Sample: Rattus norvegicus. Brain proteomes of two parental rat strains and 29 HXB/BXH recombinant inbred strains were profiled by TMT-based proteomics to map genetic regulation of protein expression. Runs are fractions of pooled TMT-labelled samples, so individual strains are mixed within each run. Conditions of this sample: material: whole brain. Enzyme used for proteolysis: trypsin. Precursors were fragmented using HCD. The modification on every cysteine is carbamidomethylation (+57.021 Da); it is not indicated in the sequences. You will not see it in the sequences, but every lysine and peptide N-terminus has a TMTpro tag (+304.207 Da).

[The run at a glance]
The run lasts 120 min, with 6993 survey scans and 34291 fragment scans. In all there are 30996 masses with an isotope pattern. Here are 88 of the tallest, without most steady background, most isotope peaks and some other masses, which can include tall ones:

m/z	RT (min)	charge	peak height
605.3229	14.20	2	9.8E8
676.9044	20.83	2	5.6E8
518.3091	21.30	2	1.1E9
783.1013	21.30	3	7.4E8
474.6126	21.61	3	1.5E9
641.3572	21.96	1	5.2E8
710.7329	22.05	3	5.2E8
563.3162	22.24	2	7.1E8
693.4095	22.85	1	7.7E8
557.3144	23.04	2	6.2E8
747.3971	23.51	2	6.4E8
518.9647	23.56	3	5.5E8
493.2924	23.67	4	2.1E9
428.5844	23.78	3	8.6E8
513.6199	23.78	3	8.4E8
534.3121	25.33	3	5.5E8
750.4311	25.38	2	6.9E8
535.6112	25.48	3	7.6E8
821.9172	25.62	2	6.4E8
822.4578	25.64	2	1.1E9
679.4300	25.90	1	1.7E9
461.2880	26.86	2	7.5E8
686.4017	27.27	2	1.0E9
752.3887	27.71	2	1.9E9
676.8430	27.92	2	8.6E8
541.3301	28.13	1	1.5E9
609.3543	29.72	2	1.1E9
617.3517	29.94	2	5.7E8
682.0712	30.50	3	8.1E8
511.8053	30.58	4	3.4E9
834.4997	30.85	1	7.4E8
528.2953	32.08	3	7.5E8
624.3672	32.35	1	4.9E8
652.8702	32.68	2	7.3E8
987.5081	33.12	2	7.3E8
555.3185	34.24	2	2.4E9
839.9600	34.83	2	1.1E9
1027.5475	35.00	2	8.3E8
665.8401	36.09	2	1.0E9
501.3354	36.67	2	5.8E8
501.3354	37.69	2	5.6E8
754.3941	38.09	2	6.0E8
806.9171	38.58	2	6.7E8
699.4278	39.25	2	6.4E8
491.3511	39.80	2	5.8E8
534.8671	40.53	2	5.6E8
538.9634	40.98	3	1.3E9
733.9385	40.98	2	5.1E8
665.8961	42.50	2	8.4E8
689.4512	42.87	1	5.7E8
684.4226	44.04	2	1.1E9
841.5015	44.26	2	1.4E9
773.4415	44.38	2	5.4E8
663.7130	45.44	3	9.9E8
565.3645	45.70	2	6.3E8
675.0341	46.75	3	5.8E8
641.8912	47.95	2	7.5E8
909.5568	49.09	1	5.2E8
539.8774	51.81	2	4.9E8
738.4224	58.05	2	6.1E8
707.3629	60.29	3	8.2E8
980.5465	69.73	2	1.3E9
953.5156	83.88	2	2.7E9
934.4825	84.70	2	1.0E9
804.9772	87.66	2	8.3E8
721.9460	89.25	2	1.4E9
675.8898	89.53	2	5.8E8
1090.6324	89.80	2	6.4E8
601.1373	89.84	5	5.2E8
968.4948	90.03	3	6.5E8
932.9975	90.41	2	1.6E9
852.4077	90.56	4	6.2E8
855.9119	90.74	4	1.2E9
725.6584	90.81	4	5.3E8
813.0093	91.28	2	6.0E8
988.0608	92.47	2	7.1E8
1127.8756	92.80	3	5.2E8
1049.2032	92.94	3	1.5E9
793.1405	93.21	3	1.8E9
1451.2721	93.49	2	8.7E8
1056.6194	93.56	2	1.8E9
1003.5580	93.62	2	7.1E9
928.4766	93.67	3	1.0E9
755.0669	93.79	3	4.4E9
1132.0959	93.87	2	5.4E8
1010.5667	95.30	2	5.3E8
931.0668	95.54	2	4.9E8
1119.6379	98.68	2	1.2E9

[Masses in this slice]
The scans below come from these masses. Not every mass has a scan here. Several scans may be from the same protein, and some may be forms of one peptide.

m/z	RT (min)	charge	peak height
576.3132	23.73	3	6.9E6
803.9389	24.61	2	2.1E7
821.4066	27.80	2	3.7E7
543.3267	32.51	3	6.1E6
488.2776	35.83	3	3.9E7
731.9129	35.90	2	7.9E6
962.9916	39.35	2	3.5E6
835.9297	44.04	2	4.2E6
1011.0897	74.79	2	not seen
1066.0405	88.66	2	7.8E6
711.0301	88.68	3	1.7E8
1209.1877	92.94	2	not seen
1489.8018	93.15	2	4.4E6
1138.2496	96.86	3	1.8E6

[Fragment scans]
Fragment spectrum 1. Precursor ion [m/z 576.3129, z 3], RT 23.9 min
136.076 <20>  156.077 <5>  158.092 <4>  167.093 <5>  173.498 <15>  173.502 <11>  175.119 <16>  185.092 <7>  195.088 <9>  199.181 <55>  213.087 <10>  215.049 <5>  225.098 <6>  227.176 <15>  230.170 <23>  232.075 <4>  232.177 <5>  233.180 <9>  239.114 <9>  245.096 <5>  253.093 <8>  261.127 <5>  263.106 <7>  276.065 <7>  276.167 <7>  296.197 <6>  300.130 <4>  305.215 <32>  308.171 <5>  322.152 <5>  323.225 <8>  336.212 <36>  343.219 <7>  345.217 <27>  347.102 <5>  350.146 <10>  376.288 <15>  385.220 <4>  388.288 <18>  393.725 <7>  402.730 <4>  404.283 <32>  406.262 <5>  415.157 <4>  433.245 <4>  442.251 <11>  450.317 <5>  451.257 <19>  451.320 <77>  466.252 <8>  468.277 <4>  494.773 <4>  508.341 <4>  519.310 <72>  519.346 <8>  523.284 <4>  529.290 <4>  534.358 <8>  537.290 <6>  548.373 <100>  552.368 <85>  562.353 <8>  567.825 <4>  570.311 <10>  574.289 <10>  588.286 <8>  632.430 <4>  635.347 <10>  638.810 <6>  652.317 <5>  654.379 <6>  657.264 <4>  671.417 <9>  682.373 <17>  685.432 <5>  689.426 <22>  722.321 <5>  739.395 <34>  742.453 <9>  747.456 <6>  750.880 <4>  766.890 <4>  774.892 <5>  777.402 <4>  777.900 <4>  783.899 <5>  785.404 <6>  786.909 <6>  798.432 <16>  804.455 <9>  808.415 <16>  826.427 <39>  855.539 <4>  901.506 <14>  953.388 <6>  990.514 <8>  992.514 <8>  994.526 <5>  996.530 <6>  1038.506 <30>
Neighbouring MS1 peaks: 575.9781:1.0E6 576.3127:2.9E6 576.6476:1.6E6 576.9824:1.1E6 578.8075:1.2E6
Explained peaks: 451.320 y(1)+ | 552.368 y(2)+ | 689.426 y(3)+ | 345.217 y(3)++ | 804.455 y(4)+ | 402.730 y(4)++ | 901.506 y(5)+ | 451.257 y(5)++ | 494.773 y(6)++ | 523.284 y(7)++ | 404.283 b(1)+ | 519.310 b(2)+ | 682.373 b(3)+ | 739.395 b(4)+ | 826.427 b(5)+ | 1038.506 b(7)+ | 588.286 b(8)++ | 638.810 b(9)++ | 534.358 y(2)-H2O+ | 671.417 y(3)-H2O+ | 336.212 y(3)-H2O++ | 393.725 y(4)-H2O++ | 442.251 y(5)-H2O++ | 808.415 b(5)-H2O+ | 376.288 a(1)+ | 654.379 a(3)+ | 798.432 a(5)+ | 570.311 p-H2O+++ | 185.092 int SP | 213.087 int PD | 225.098 int DH-CO | 239.114 int HT | 253.093 int DH | 350.146 int PDH | 136.076 imm. Y | 305.215 whole tag
Matches:
  VDYGSPDHTK | near certain

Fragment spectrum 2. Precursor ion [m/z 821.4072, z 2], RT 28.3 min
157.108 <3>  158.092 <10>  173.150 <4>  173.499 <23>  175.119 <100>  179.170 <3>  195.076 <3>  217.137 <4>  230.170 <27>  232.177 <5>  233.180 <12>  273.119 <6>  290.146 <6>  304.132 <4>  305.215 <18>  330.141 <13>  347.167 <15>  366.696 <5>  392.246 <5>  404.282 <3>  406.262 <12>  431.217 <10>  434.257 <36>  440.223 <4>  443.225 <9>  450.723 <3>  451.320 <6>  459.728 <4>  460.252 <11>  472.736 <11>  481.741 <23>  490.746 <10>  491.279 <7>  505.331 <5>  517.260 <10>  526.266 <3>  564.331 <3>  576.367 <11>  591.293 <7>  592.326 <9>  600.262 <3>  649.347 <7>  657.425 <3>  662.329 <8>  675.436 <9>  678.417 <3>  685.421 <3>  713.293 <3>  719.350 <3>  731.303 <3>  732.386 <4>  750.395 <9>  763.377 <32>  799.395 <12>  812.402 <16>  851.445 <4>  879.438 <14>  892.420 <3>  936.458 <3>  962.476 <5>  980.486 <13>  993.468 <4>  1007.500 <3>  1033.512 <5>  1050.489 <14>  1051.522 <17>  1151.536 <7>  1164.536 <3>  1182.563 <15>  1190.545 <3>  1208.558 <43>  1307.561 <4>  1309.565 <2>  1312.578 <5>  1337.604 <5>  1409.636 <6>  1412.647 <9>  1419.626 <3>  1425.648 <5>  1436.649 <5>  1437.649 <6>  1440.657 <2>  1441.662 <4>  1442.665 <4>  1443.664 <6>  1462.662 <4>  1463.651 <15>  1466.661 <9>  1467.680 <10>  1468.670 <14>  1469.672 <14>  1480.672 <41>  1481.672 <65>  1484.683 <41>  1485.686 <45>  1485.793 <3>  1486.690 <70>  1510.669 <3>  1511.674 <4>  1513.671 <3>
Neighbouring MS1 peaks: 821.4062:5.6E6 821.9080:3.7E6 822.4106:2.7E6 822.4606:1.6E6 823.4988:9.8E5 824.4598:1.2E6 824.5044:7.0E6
Explained peaks: 175.119 y(1)+ | 290.146 y(2)+ | 347.167 y(3)+ | 460.252 y(4)+ | 591.293 y(5)+ | 662.329 y(6)+ | 763.377 y(7)+ | 892.420 y(8)+ | 993.468 y(9)+ | 1050.489 y(10)+ | 1151.536 y(11)+ | 1208.558 y(12)+ | 434.257 b(1)+ | 491.279 b(2)+ | 592.326 b(3)+ | 649.347 b(4)+ | 750.395 b(5)+ | 879.438 b(6)+ | 980.486 b(7)+ | 1051.522 b(8)+ | 1182.563 b(9)+ | 157.108 y(1)-H2O+ | 158.092 y(1)-NH3+ | 273.119 y(2)-NH3+ | 330.141 y(3)-NH3+ | 443.225 y(4)-NH3+ | 1190.545 y(12)-H2O+ | 732.386 b(5)-H2O+ | 962.476 b(7)-H2O+ | 1033.512 b(8)-H2O+ | 406.262 a(1)+ | 564.331 a(3)+ | 851.445 a(6)+ | 812.402 p-H2O++ | 304.132 int TAM | 305.215 whole tag
Matches:
  EGTGTETAMIGDR | near certain

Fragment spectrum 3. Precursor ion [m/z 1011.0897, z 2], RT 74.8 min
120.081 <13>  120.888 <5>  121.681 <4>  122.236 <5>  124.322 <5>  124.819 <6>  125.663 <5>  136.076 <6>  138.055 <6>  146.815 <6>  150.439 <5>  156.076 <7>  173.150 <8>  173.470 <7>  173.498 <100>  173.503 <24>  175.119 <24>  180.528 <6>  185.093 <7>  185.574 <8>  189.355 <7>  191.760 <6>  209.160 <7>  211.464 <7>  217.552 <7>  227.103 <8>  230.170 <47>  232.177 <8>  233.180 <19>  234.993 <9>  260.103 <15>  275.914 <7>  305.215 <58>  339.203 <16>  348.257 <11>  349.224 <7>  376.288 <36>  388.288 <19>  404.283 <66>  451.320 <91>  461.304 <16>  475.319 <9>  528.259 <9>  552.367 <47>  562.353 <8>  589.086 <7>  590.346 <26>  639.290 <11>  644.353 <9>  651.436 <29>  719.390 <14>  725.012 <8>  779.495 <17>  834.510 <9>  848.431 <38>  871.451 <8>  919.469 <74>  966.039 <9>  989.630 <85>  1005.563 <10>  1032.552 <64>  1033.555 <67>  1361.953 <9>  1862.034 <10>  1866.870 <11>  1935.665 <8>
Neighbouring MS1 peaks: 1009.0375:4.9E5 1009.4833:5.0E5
Explained peaks: 451.320 y(1)+ | 552.367 y(2)+ | 651.436 y(3)+ | 779.495 y(4)+ | 989.630 y(6)+ | 404.283 b(1)+ | 461.304 b(2)+ | 590.346 b(3)+ | 719.390 b(4)+ | 848.431 b(5)+ | 919.469 b(6)+ | 1032.552 b(7)+ | 376.288 a(1)+ | 562.353 a(3)+ | 339.203 int PLQ | 305.215 whole tag | 1033.555 b(7)+ isotope
Matches:
  VGEEEALPLQVTK | near certain

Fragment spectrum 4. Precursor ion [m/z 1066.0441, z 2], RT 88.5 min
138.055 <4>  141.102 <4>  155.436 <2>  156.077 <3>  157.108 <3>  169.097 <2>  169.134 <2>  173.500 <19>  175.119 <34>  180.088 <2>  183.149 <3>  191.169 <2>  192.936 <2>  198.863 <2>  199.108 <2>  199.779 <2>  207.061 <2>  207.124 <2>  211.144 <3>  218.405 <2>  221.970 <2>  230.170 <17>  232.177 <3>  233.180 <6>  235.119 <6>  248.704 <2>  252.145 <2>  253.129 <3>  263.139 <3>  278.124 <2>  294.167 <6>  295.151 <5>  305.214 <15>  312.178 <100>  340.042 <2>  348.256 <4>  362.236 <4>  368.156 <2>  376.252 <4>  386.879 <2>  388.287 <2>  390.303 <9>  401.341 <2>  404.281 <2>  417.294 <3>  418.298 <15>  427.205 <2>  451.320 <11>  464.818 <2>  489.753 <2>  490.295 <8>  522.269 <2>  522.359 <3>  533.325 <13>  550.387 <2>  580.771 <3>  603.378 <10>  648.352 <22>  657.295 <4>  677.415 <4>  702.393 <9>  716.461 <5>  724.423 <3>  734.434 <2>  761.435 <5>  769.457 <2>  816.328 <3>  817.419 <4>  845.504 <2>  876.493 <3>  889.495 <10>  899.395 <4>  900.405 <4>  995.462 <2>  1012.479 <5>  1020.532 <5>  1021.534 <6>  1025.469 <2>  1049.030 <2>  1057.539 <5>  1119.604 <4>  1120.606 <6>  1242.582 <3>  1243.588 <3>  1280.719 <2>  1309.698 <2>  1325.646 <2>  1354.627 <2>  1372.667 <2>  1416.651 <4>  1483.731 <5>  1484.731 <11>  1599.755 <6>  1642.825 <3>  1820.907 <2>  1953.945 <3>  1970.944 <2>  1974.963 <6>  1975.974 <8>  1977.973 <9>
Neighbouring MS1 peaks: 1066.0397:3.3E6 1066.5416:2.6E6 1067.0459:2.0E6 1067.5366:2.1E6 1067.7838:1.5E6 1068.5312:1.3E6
Explained peaks: 175.119 y(1)+ | 312.178 y(2)+ | 427.205 y(3)+ | 657.295 y(5)+ | 899.395 y(7)+ | 1012.479 y(8)+ | 1242.582 y(10)+ | 1483.731 y(12)+ | 418.298 b(1)+ | 533.325 b(2)+ | 648.352 b(3)+ | 761.435 b(4)+ | 889.495 b(5)+ | 1020.532 b(6)+ | 1119.604 b(7)+ | 157.108 y(1)-H2O+ | 294.167 y(2)-H2O+ | 295.151 y(2)-NH3+ | 995.462 y(8)-NH3+ | 390.303 a(1)+ | 305.214 whole tag | 1243.588 y(10)+ isotope
Matches:
  IDDLQMVLNQTEDHR | near certain

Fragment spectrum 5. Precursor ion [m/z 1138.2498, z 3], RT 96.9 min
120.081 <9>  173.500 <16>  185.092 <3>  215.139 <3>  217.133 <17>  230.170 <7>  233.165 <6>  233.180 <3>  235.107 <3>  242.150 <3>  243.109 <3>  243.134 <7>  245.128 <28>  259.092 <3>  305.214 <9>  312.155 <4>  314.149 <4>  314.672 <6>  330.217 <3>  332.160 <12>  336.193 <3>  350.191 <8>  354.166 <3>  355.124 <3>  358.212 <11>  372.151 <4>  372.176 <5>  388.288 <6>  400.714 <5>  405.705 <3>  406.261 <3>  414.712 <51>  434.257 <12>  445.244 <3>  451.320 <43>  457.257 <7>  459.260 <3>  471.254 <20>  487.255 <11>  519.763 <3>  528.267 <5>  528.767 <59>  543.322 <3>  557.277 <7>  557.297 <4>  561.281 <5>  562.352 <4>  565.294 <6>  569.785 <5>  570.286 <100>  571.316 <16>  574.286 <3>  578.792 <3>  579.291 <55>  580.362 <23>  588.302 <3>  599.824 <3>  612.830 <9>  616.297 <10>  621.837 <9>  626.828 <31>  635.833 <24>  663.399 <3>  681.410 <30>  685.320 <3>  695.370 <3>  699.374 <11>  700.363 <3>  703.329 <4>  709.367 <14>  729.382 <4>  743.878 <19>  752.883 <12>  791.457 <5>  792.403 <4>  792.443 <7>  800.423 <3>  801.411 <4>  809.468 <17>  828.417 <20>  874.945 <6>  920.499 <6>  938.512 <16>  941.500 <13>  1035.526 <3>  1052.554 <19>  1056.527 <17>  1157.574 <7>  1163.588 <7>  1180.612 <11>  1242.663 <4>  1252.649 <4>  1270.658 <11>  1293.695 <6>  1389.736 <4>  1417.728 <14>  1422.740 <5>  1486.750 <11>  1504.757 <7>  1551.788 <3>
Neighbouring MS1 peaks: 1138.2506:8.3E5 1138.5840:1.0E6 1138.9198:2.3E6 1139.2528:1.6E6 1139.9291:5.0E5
Explained peaks: 451.320 y(1)+ | 580.362 y(2)+ | 681.410 y(3)+ | 809.468 y(4)+ | 938.512 y(5)+ | 1052.554 y(6)+ | 1180.612 y(7)+ | 1293.695 y(8)+ | 1422.740 y(9)+ | 1551.788 y(10)+ | 434.257 b(1)+ | 571.316 b(2)+ | 314.672 b(3)++ | 699.374 b(4)+ | 350.191 b(4)++ | 828.417 b(5)+ | 414.712 b(5)++ | 941.500 b(6)+ | 471.254 b(6)++ | 1056.527 b(7)+ | 528.767 b(7)++ | 1157.574 b(8)+ | 579.291 b(8)++ | 1270.658 b(9)+ | 635.833 b(9)++ | 1417.728 b(10)+ | 709.367 b(10)++ | 1504.757 b(11)+ | 752.883 b(11)++ | 801.411 b(12)++ | 874.945 b(13)++ | 562.352 y(2)-H2O+ | 663.399 y(3)-H2O+ | 791.457 y(4)-H2O+ | 792.443 y(4)-NH3+ | 920.499 y(5)-H2O+ | 1035.526 y(6)-NH3+ | 1163.588 y(7)-NH3+ | 405.705 b(5)-H2O++ | 519.763 b(7)-H2O++ | 570.286 b(8)-H2O++ | 1252.649 b(9)-H2O+ | 626.828 b(9)-H2O++ | 700.363 b(10)-H2O++ | 1486.750 b(11)-H2O+ | 743.878 b(11)-H2O++ | 792.403 b(12)-H2O++ | 406.261 a(1)+ | 543.322 a(2)+ | 800.423 a(5)+ | 1242.663 a(9)+ | 1389.736 a(10)+ | 185.092 int SP | 215.139 int TL | 217.133 int PF-CO | 235.107 int FS | 242.150 int LQ | 243.109 int QN | 243.134 int EI | 245.128 int PF | 259.092 int EE | 314.149 int FSP-H2O | 332.160 int FSP | 354.166 int IEE-H2O | 358.212 int PFI | 372.151 int QNE | 372.176 int IEE | 445.244 int LFSP | 487.255 int PFIE | 616.297 int PFIEE | 729.382 int PFIEEL | 120.081 imm. F | 305.214 whole tag
Matches:
  EHGAEIDTLFSPFIEELQNEQTEK | near certain

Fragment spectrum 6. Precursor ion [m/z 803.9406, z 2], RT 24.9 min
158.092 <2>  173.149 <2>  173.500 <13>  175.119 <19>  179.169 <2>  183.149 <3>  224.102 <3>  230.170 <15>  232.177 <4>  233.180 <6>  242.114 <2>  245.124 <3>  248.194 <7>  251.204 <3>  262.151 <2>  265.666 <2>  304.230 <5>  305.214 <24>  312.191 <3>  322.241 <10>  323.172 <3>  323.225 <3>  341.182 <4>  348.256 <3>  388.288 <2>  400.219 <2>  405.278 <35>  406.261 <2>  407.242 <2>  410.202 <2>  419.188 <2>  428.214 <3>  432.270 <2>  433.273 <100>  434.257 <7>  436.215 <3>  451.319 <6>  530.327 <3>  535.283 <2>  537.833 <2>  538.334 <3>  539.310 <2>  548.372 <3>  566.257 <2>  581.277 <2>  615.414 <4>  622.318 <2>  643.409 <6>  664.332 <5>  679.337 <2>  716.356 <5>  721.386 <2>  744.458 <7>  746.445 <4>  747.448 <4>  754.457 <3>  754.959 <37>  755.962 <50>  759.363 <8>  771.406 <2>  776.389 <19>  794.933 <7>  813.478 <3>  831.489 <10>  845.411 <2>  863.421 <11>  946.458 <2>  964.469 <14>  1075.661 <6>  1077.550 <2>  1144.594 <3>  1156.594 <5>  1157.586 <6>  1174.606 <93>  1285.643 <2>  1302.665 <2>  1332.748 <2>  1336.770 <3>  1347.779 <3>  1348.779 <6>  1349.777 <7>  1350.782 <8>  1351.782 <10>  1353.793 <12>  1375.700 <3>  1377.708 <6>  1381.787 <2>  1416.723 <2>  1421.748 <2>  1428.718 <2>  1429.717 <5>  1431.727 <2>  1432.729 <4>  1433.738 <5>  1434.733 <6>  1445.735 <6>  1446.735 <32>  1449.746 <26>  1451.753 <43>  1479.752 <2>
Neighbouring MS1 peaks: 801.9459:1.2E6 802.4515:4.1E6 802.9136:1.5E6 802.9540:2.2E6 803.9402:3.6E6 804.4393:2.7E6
Explained peaks: 175.119 y(1)+ | 262.151 y(2)+ | 436.215 y(4)+ | 535.283 y(5)+ | 622.318 y(6)+ | 679.337 y(7)+ | 776.389 y(8)+ | 863.421 y(9)+ | 964.469 y(10)+ | 1077.550 y(11)+ | 1174.606 y(12)+ | 433.273 b(1)+ | 530.327 b(2)+ | 643.409 b(3)+ | 744.458 b(4)+ | 831.489 b(5)+ | 158.092 y(1)-NH3+ | 245.124 y(2)-NH3+ | 419.188 y(4)-NH3+ | 759.363 y(8)-NH3+ | 845.411 y(9)-H2O+ | 946.458 y(10)-H2O+ | 1156.594 y(12)-H2O+ | 1157.586 y(12)-NH3+ | 813.478 b(5)-H2O+ | 405.278 a(1)+ | 615.414 a(3)+ | 794.933 p-H2O++ | 224.102 int SPG-H2O | 242.114 int SPG | 312.191 int PLT | 341.182 int PGSV | 428.214 int PGSVS | 305.214 whole tag
Matches:
  QPLTSPGSVSSSR | near certain

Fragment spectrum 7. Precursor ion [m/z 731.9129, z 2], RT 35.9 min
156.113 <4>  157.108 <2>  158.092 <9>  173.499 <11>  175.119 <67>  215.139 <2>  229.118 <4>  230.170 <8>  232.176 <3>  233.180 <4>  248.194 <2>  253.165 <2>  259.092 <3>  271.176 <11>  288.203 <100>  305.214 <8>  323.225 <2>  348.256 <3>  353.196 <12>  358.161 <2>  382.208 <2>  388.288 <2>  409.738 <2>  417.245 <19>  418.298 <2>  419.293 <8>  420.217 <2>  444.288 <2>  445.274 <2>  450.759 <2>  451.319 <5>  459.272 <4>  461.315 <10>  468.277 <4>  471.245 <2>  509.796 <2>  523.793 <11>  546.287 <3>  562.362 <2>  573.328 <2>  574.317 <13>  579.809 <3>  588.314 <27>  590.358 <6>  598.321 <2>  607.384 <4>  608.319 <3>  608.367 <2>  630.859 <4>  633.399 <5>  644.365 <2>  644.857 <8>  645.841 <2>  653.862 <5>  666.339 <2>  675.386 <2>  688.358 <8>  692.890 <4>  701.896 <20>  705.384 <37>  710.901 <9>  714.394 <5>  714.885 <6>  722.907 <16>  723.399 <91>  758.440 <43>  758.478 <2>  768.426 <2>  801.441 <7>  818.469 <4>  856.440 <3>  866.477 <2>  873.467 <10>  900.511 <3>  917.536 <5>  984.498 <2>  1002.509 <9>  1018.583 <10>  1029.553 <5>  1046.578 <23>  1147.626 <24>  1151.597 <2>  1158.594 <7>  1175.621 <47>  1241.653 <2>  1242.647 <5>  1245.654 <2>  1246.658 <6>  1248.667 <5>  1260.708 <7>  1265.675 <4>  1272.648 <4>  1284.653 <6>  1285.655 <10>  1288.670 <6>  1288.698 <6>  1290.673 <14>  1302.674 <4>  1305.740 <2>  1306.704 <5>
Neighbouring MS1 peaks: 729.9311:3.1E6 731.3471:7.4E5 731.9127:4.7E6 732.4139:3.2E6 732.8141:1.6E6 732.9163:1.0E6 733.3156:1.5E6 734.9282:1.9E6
Explained peaks: 175.119 y(1)+ | 288.203 y(2)+ | 417.245 y(3)+ | 546.287 y(4)+ | 758.440 y(6)+ | 873.467 y(7)+ | 1002.509 y(8)+ | 461.315 b(1)+ | 590.358 b(2)+ | 705.384 b(3)+ | 818.469 b(4)+ | 409.738 b(4)++ | 917.536 b(5)+ | 459.272 b(5)++ | 1046.578 b(6)+ | 523.793 b(6)++ | 1175.621 b(7)+ | 588.314 b(7)++ | 1288.698 b(8)+ | 644.857 b(8)++ | 157.108 y(1)-H2O+ | 158.092 y(1)-NH3+ | 271.176 y(2)-NH3+ | 856.440 y(7)-NH3+ | 984.498 y(8)-H2O+ | 573.328 b(2)-NH3+ | 688.358 b(3)-NH3+ | 801.441 b(4)-NH3+ | 900.511 b(5)-NH3+ | 450.759 b(5)-NH3++ | 1029.553 b(6)-NH3+ | 1158.594 b(7)-NH3+ | 562.362 a(2)+ | 1018.583 a(6)+ | 1147.626 a(7)+ | 1260.708 a(8)+ | 722.907 p-H2O++ | 723.399 p-NH3++ | 229.118 int DL | 259.092 int EE | 358.161 int EDL | 471.245 int LVEE | 305.214 whole tag
Matches:
  REDLVEEIR | near certain

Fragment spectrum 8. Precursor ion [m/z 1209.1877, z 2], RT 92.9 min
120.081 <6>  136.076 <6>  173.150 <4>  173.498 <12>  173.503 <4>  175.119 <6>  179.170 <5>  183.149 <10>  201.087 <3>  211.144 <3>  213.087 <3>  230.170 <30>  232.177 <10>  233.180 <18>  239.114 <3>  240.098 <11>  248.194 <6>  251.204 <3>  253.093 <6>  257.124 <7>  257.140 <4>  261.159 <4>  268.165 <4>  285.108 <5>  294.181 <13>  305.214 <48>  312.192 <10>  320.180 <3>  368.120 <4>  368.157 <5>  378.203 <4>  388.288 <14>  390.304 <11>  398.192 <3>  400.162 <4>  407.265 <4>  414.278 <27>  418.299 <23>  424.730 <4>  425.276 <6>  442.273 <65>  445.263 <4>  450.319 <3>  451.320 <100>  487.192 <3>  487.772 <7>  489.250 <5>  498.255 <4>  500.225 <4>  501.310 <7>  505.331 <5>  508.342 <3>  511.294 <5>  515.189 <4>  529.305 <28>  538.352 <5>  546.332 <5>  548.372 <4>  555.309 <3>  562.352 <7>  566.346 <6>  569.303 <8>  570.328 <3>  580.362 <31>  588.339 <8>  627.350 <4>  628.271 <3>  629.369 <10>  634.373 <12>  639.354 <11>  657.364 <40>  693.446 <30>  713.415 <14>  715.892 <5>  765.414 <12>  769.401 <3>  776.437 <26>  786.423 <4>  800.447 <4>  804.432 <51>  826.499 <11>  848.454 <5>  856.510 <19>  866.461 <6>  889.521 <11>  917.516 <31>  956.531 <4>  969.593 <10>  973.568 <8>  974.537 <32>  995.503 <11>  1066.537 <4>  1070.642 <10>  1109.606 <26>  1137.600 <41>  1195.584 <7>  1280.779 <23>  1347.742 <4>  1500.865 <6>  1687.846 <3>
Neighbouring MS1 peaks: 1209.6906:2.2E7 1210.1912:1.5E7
Explained peaks: 451.320 y(1)+ | 580.362 y(2)+ | 693.446 y(3)+ | 856.510 y(4)+ | 969.593 y(5)+ | 1070.642 y(6)+ | 1280.779 y(8)+ | 1500.865 y(10)+ | 442.273 b(1)+ | 529.305 b(2)+ | 657.364 b(3)+ | 804.432 b(4)+ | 917.516 b(5)+ | 974.537 b(6)+ | 1137.600 b(7)+ | 569.303 b(7)++ | 1347.742 b(9)+ | 562.352 y(2)-H2O+ | 713.415 y(9)-H2O++ | 511.294 b(2)-H2O+ | 639.354 b(3)-H2O+ | 786.423 b(4)-H2O+ | 956.531 b(6)-H2O+ | 715.892 b(10)-H2O++ | 414.278 a(1)+ | 501.310 a(2)+ | 629.369 a(3)+ | 776.437 a(4)+ | 889.521 a(5)+ | 1109.606 a(7)+ | 183.149 int PI-CO | 211.144 int PI | 261.159 int FI | 294.181 int PIT-H2O | 312.192 int PIT | 378.203 int TLY | 425.276 int PITL | 588.339 int PITLY | 120.081 imm. F | 136.076 imm. Y | 305.214 whole tag
Matches:
  HSQFIGYPITLYLEK | near certain

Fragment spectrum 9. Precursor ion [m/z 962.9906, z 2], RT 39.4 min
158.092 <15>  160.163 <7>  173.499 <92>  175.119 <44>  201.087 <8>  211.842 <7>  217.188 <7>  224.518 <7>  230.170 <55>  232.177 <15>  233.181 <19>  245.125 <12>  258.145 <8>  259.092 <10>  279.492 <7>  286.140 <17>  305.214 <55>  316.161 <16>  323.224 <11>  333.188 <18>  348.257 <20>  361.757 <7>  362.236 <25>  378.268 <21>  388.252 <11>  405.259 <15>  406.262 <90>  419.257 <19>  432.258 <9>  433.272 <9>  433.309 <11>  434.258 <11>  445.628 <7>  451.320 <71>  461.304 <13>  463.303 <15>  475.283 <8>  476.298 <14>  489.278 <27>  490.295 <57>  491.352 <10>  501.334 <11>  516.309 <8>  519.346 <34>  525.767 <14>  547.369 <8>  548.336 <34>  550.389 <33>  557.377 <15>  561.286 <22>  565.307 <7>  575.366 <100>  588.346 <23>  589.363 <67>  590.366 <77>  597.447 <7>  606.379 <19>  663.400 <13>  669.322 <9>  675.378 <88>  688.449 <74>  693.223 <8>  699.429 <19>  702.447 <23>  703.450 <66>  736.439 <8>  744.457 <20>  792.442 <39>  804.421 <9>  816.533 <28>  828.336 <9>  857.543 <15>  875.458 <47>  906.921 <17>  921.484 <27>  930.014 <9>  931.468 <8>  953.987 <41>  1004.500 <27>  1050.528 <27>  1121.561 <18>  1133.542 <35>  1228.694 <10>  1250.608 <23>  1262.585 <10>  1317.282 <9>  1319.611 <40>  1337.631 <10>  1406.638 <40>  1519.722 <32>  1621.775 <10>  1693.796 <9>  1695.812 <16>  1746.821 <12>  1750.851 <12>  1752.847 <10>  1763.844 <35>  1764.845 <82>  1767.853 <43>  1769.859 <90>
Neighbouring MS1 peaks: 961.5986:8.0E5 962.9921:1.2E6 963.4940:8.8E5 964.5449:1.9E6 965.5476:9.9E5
Explained peaks: 175.119 y(1)+ | 333.188 y(3)+ | 432.258 y(4)+ | 489.278 y(5)+ | 588.346 y(6)+ | 675.378 y(7)+ | 804.421 y(8)+ | 875.458 y(9)+ | 1004.500 y(10)+ | 1133.542 y(11)+ | 1262.585 y(12)+ | 1319.611 y(13)+ | 1406.638 y(14)+ | 1519.722 y(15)+ | 406.262 b(1)+ | 519.346 b(2)+ | 606.379 b(3)+ | 663.400 b(4)+ | 792.442 b(5)+ | 921.484 b(6)+ | 1050.528 b(7)+ | 1121.561 b(8)+ | 1250.608 b(9)+ | 1337.631 b(10)+ | 158.092 y(1)-NH3+ | 245.125 y(2)-NH3+ | 316.161 y(3)-NH3+ | 501.334 b(2)-H2O+ | 378.268 a(1)+ | 491.352 a(2)+ | 953.987 p-H2O++ | 258.145 int LSG | 305.214 whole tag
Matches:
  TLSGEEEAESVGVASR | near certain

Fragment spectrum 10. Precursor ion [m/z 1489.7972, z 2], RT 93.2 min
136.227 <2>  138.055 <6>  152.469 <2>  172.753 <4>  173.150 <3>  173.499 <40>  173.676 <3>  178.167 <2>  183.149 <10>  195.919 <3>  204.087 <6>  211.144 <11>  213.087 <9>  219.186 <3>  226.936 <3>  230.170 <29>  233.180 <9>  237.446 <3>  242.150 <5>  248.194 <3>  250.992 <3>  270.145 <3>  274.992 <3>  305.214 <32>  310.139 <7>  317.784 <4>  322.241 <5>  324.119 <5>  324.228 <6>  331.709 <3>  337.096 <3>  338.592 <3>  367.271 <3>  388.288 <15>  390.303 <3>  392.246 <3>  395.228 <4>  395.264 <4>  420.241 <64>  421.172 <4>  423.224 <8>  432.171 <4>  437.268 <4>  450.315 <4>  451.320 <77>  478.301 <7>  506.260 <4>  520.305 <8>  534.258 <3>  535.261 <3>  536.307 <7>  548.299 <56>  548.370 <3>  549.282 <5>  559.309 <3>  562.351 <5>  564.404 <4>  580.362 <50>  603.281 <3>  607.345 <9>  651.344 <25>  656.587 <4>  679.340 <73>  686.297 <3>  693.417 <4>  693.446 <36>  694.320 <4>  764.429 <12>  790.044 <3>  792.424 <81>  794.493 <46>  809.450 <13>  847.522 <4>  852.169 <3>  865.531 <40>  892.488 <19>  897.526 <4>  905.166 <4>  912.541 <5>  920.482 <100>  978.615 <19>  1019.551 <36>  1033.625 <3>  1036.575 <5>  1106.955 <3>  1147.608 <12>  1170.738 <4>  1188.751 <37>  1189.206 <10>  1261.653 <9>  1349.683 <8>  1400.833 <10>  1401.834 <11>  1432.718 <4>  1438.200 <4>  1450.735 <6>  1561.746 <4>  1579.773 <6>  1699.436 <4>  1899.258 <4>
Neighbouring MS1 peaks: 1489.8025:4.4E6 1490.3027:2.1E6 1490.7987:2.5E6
Explained peaks: 451.320 y(1)+ | 580.362 y(2)+ | 693.446 y(3)+ | 794.493 y(4)+ | 865.531 y(5)+ | 978.615 y(6)+ | 1188.751 y(8)+ | 1400.833 y(10)+ | 420.241 b(1)+ | 548.299 b(2)+ | 679.340 b(3)+ | 792.424 b(4)+ | 920.482 b(5)+ | 1019.551 b(6)+ | 1147.608 b(7)+ | 1261.653 b(8)+ | 562.351 y(2)-H2O+ | 847.522 y(5)-H2O+ | 1170.738 y(8)-H2O+ | 1561.746 b(11)-NH3+ | 392.246 a(1)+ | 520.305 a(2)+ | 651.344 a(3)+ | 764.429 a(4)+ | 892.488 a(5)+ | 183.149 int PL-CO | 211.144 int PL | 213.087 int PD | 242.150 int LQ | 310.139 int PDP | 324.228 int PLL | 395.264 int PLLA | 423.224 int PDPL | 432.171 int NSTE | 536.307 int PDPLL | 607.345 int PDPLLA | 305.214 whole tag | 1401.834 y(10)+ isotope
Matches:
  DQMLQVQNSTEPDPLLATLEK | near certain

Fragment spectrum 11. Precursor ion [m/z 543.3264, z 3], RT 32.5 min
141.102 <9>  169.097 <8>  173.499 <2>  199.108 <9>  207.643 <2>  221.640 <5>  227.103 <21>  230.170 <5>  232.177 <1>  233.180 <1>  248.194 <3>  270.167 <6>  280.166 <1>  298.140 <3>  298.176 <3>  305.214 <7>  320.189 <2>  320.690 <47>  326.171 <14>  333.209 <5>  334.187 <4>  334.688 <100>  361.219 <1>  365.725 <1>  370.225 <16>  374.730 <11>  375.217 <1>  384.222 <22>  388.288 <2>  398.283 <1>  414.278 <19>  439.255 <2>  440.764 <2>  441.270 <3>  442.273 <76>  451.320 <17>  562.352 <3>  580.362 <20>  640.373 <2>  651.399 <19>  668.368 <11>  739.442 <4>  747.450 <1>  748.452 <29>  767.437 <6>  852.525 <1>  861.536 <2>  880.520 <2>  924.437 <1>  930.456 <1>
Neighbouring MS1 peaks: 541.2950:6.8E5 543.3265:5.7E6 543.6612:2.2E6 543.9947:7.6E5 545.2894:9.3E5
Explained peaks: 451.320 y(1)+ | 580.362 y(2)+ | 651.399 y(3)+ | 748.452 y(4)+ | 374.730 y(4)++ | 861.536 y(5)+ | 442.273 b(1)+ | 221.640 b(1)++ | 270.167 b(2)++ | 668.368 b(3)+ | 334.688 b(3)++ | 767.437 b(4)+ | 384.222 b(4)++ | 880.520 b(5)+ | 440.764 b(5)++ | 562.352 y(2)-H2O+ | 365.725 y(4)-H2O++ | 375.217 b(4)-H2O++ | 414.278 a(1)+ | 640.373 a(3)+ | 739.442 a(4)+ | 852.525 a(5)+ | 141.102 int PA-CO | 169.097 int PA | 199.108 int PE-CO | 227.103 int PE | 298.140 int PAE | 326.171 int PEV | 439.255 int PEVL | 305.214 whole tag
Matches:
  HPEVLPAEK | near certain

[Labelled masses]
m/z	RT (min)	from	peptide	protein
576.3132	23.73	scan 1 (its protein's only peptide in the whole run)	VDYGSPDHTK	Txnl4b (rests on one peptide)
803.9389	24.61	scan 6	QPLTSPGSVSSSR	Dmtn
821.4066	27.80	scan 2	EGTGTETAMIGDR	Fkbp4
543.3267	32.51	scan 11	HPEVLPAEK	Reps1
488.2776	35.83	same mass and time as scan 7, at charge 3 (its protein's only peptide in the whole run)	REDLVEEIR	Hars1 (rests on one peptide)
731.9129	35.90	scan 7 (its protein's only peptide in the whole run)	REDLVEEIR	Hars1 (rests on one peptide)
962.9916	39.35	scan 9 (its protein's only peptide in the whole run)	TLSGEEEAESVGVASR	Borcs6 (rests on one peptide)
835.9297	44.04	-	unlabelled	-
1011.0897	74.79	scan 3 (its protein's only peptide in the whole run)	VGEEEALPLQVTK	Sec16a (rests on one peptide)
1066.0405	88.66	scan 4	IDDLQMVLNQTEDHR	Atp6v0a1
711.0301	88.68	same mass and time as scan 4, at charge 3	IDDLQMVLNQTEDHR	Atp6v0a1
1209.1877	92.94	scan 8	HSQFIGYPITLYLEK	Hsp90ab1
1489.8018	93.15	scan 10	DQMLQVQNSTEPDPLLATLEK	Ppp6r3
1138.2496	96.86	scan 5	EHGAEIDTLFSPFIEELQNEQTEK	Samd9l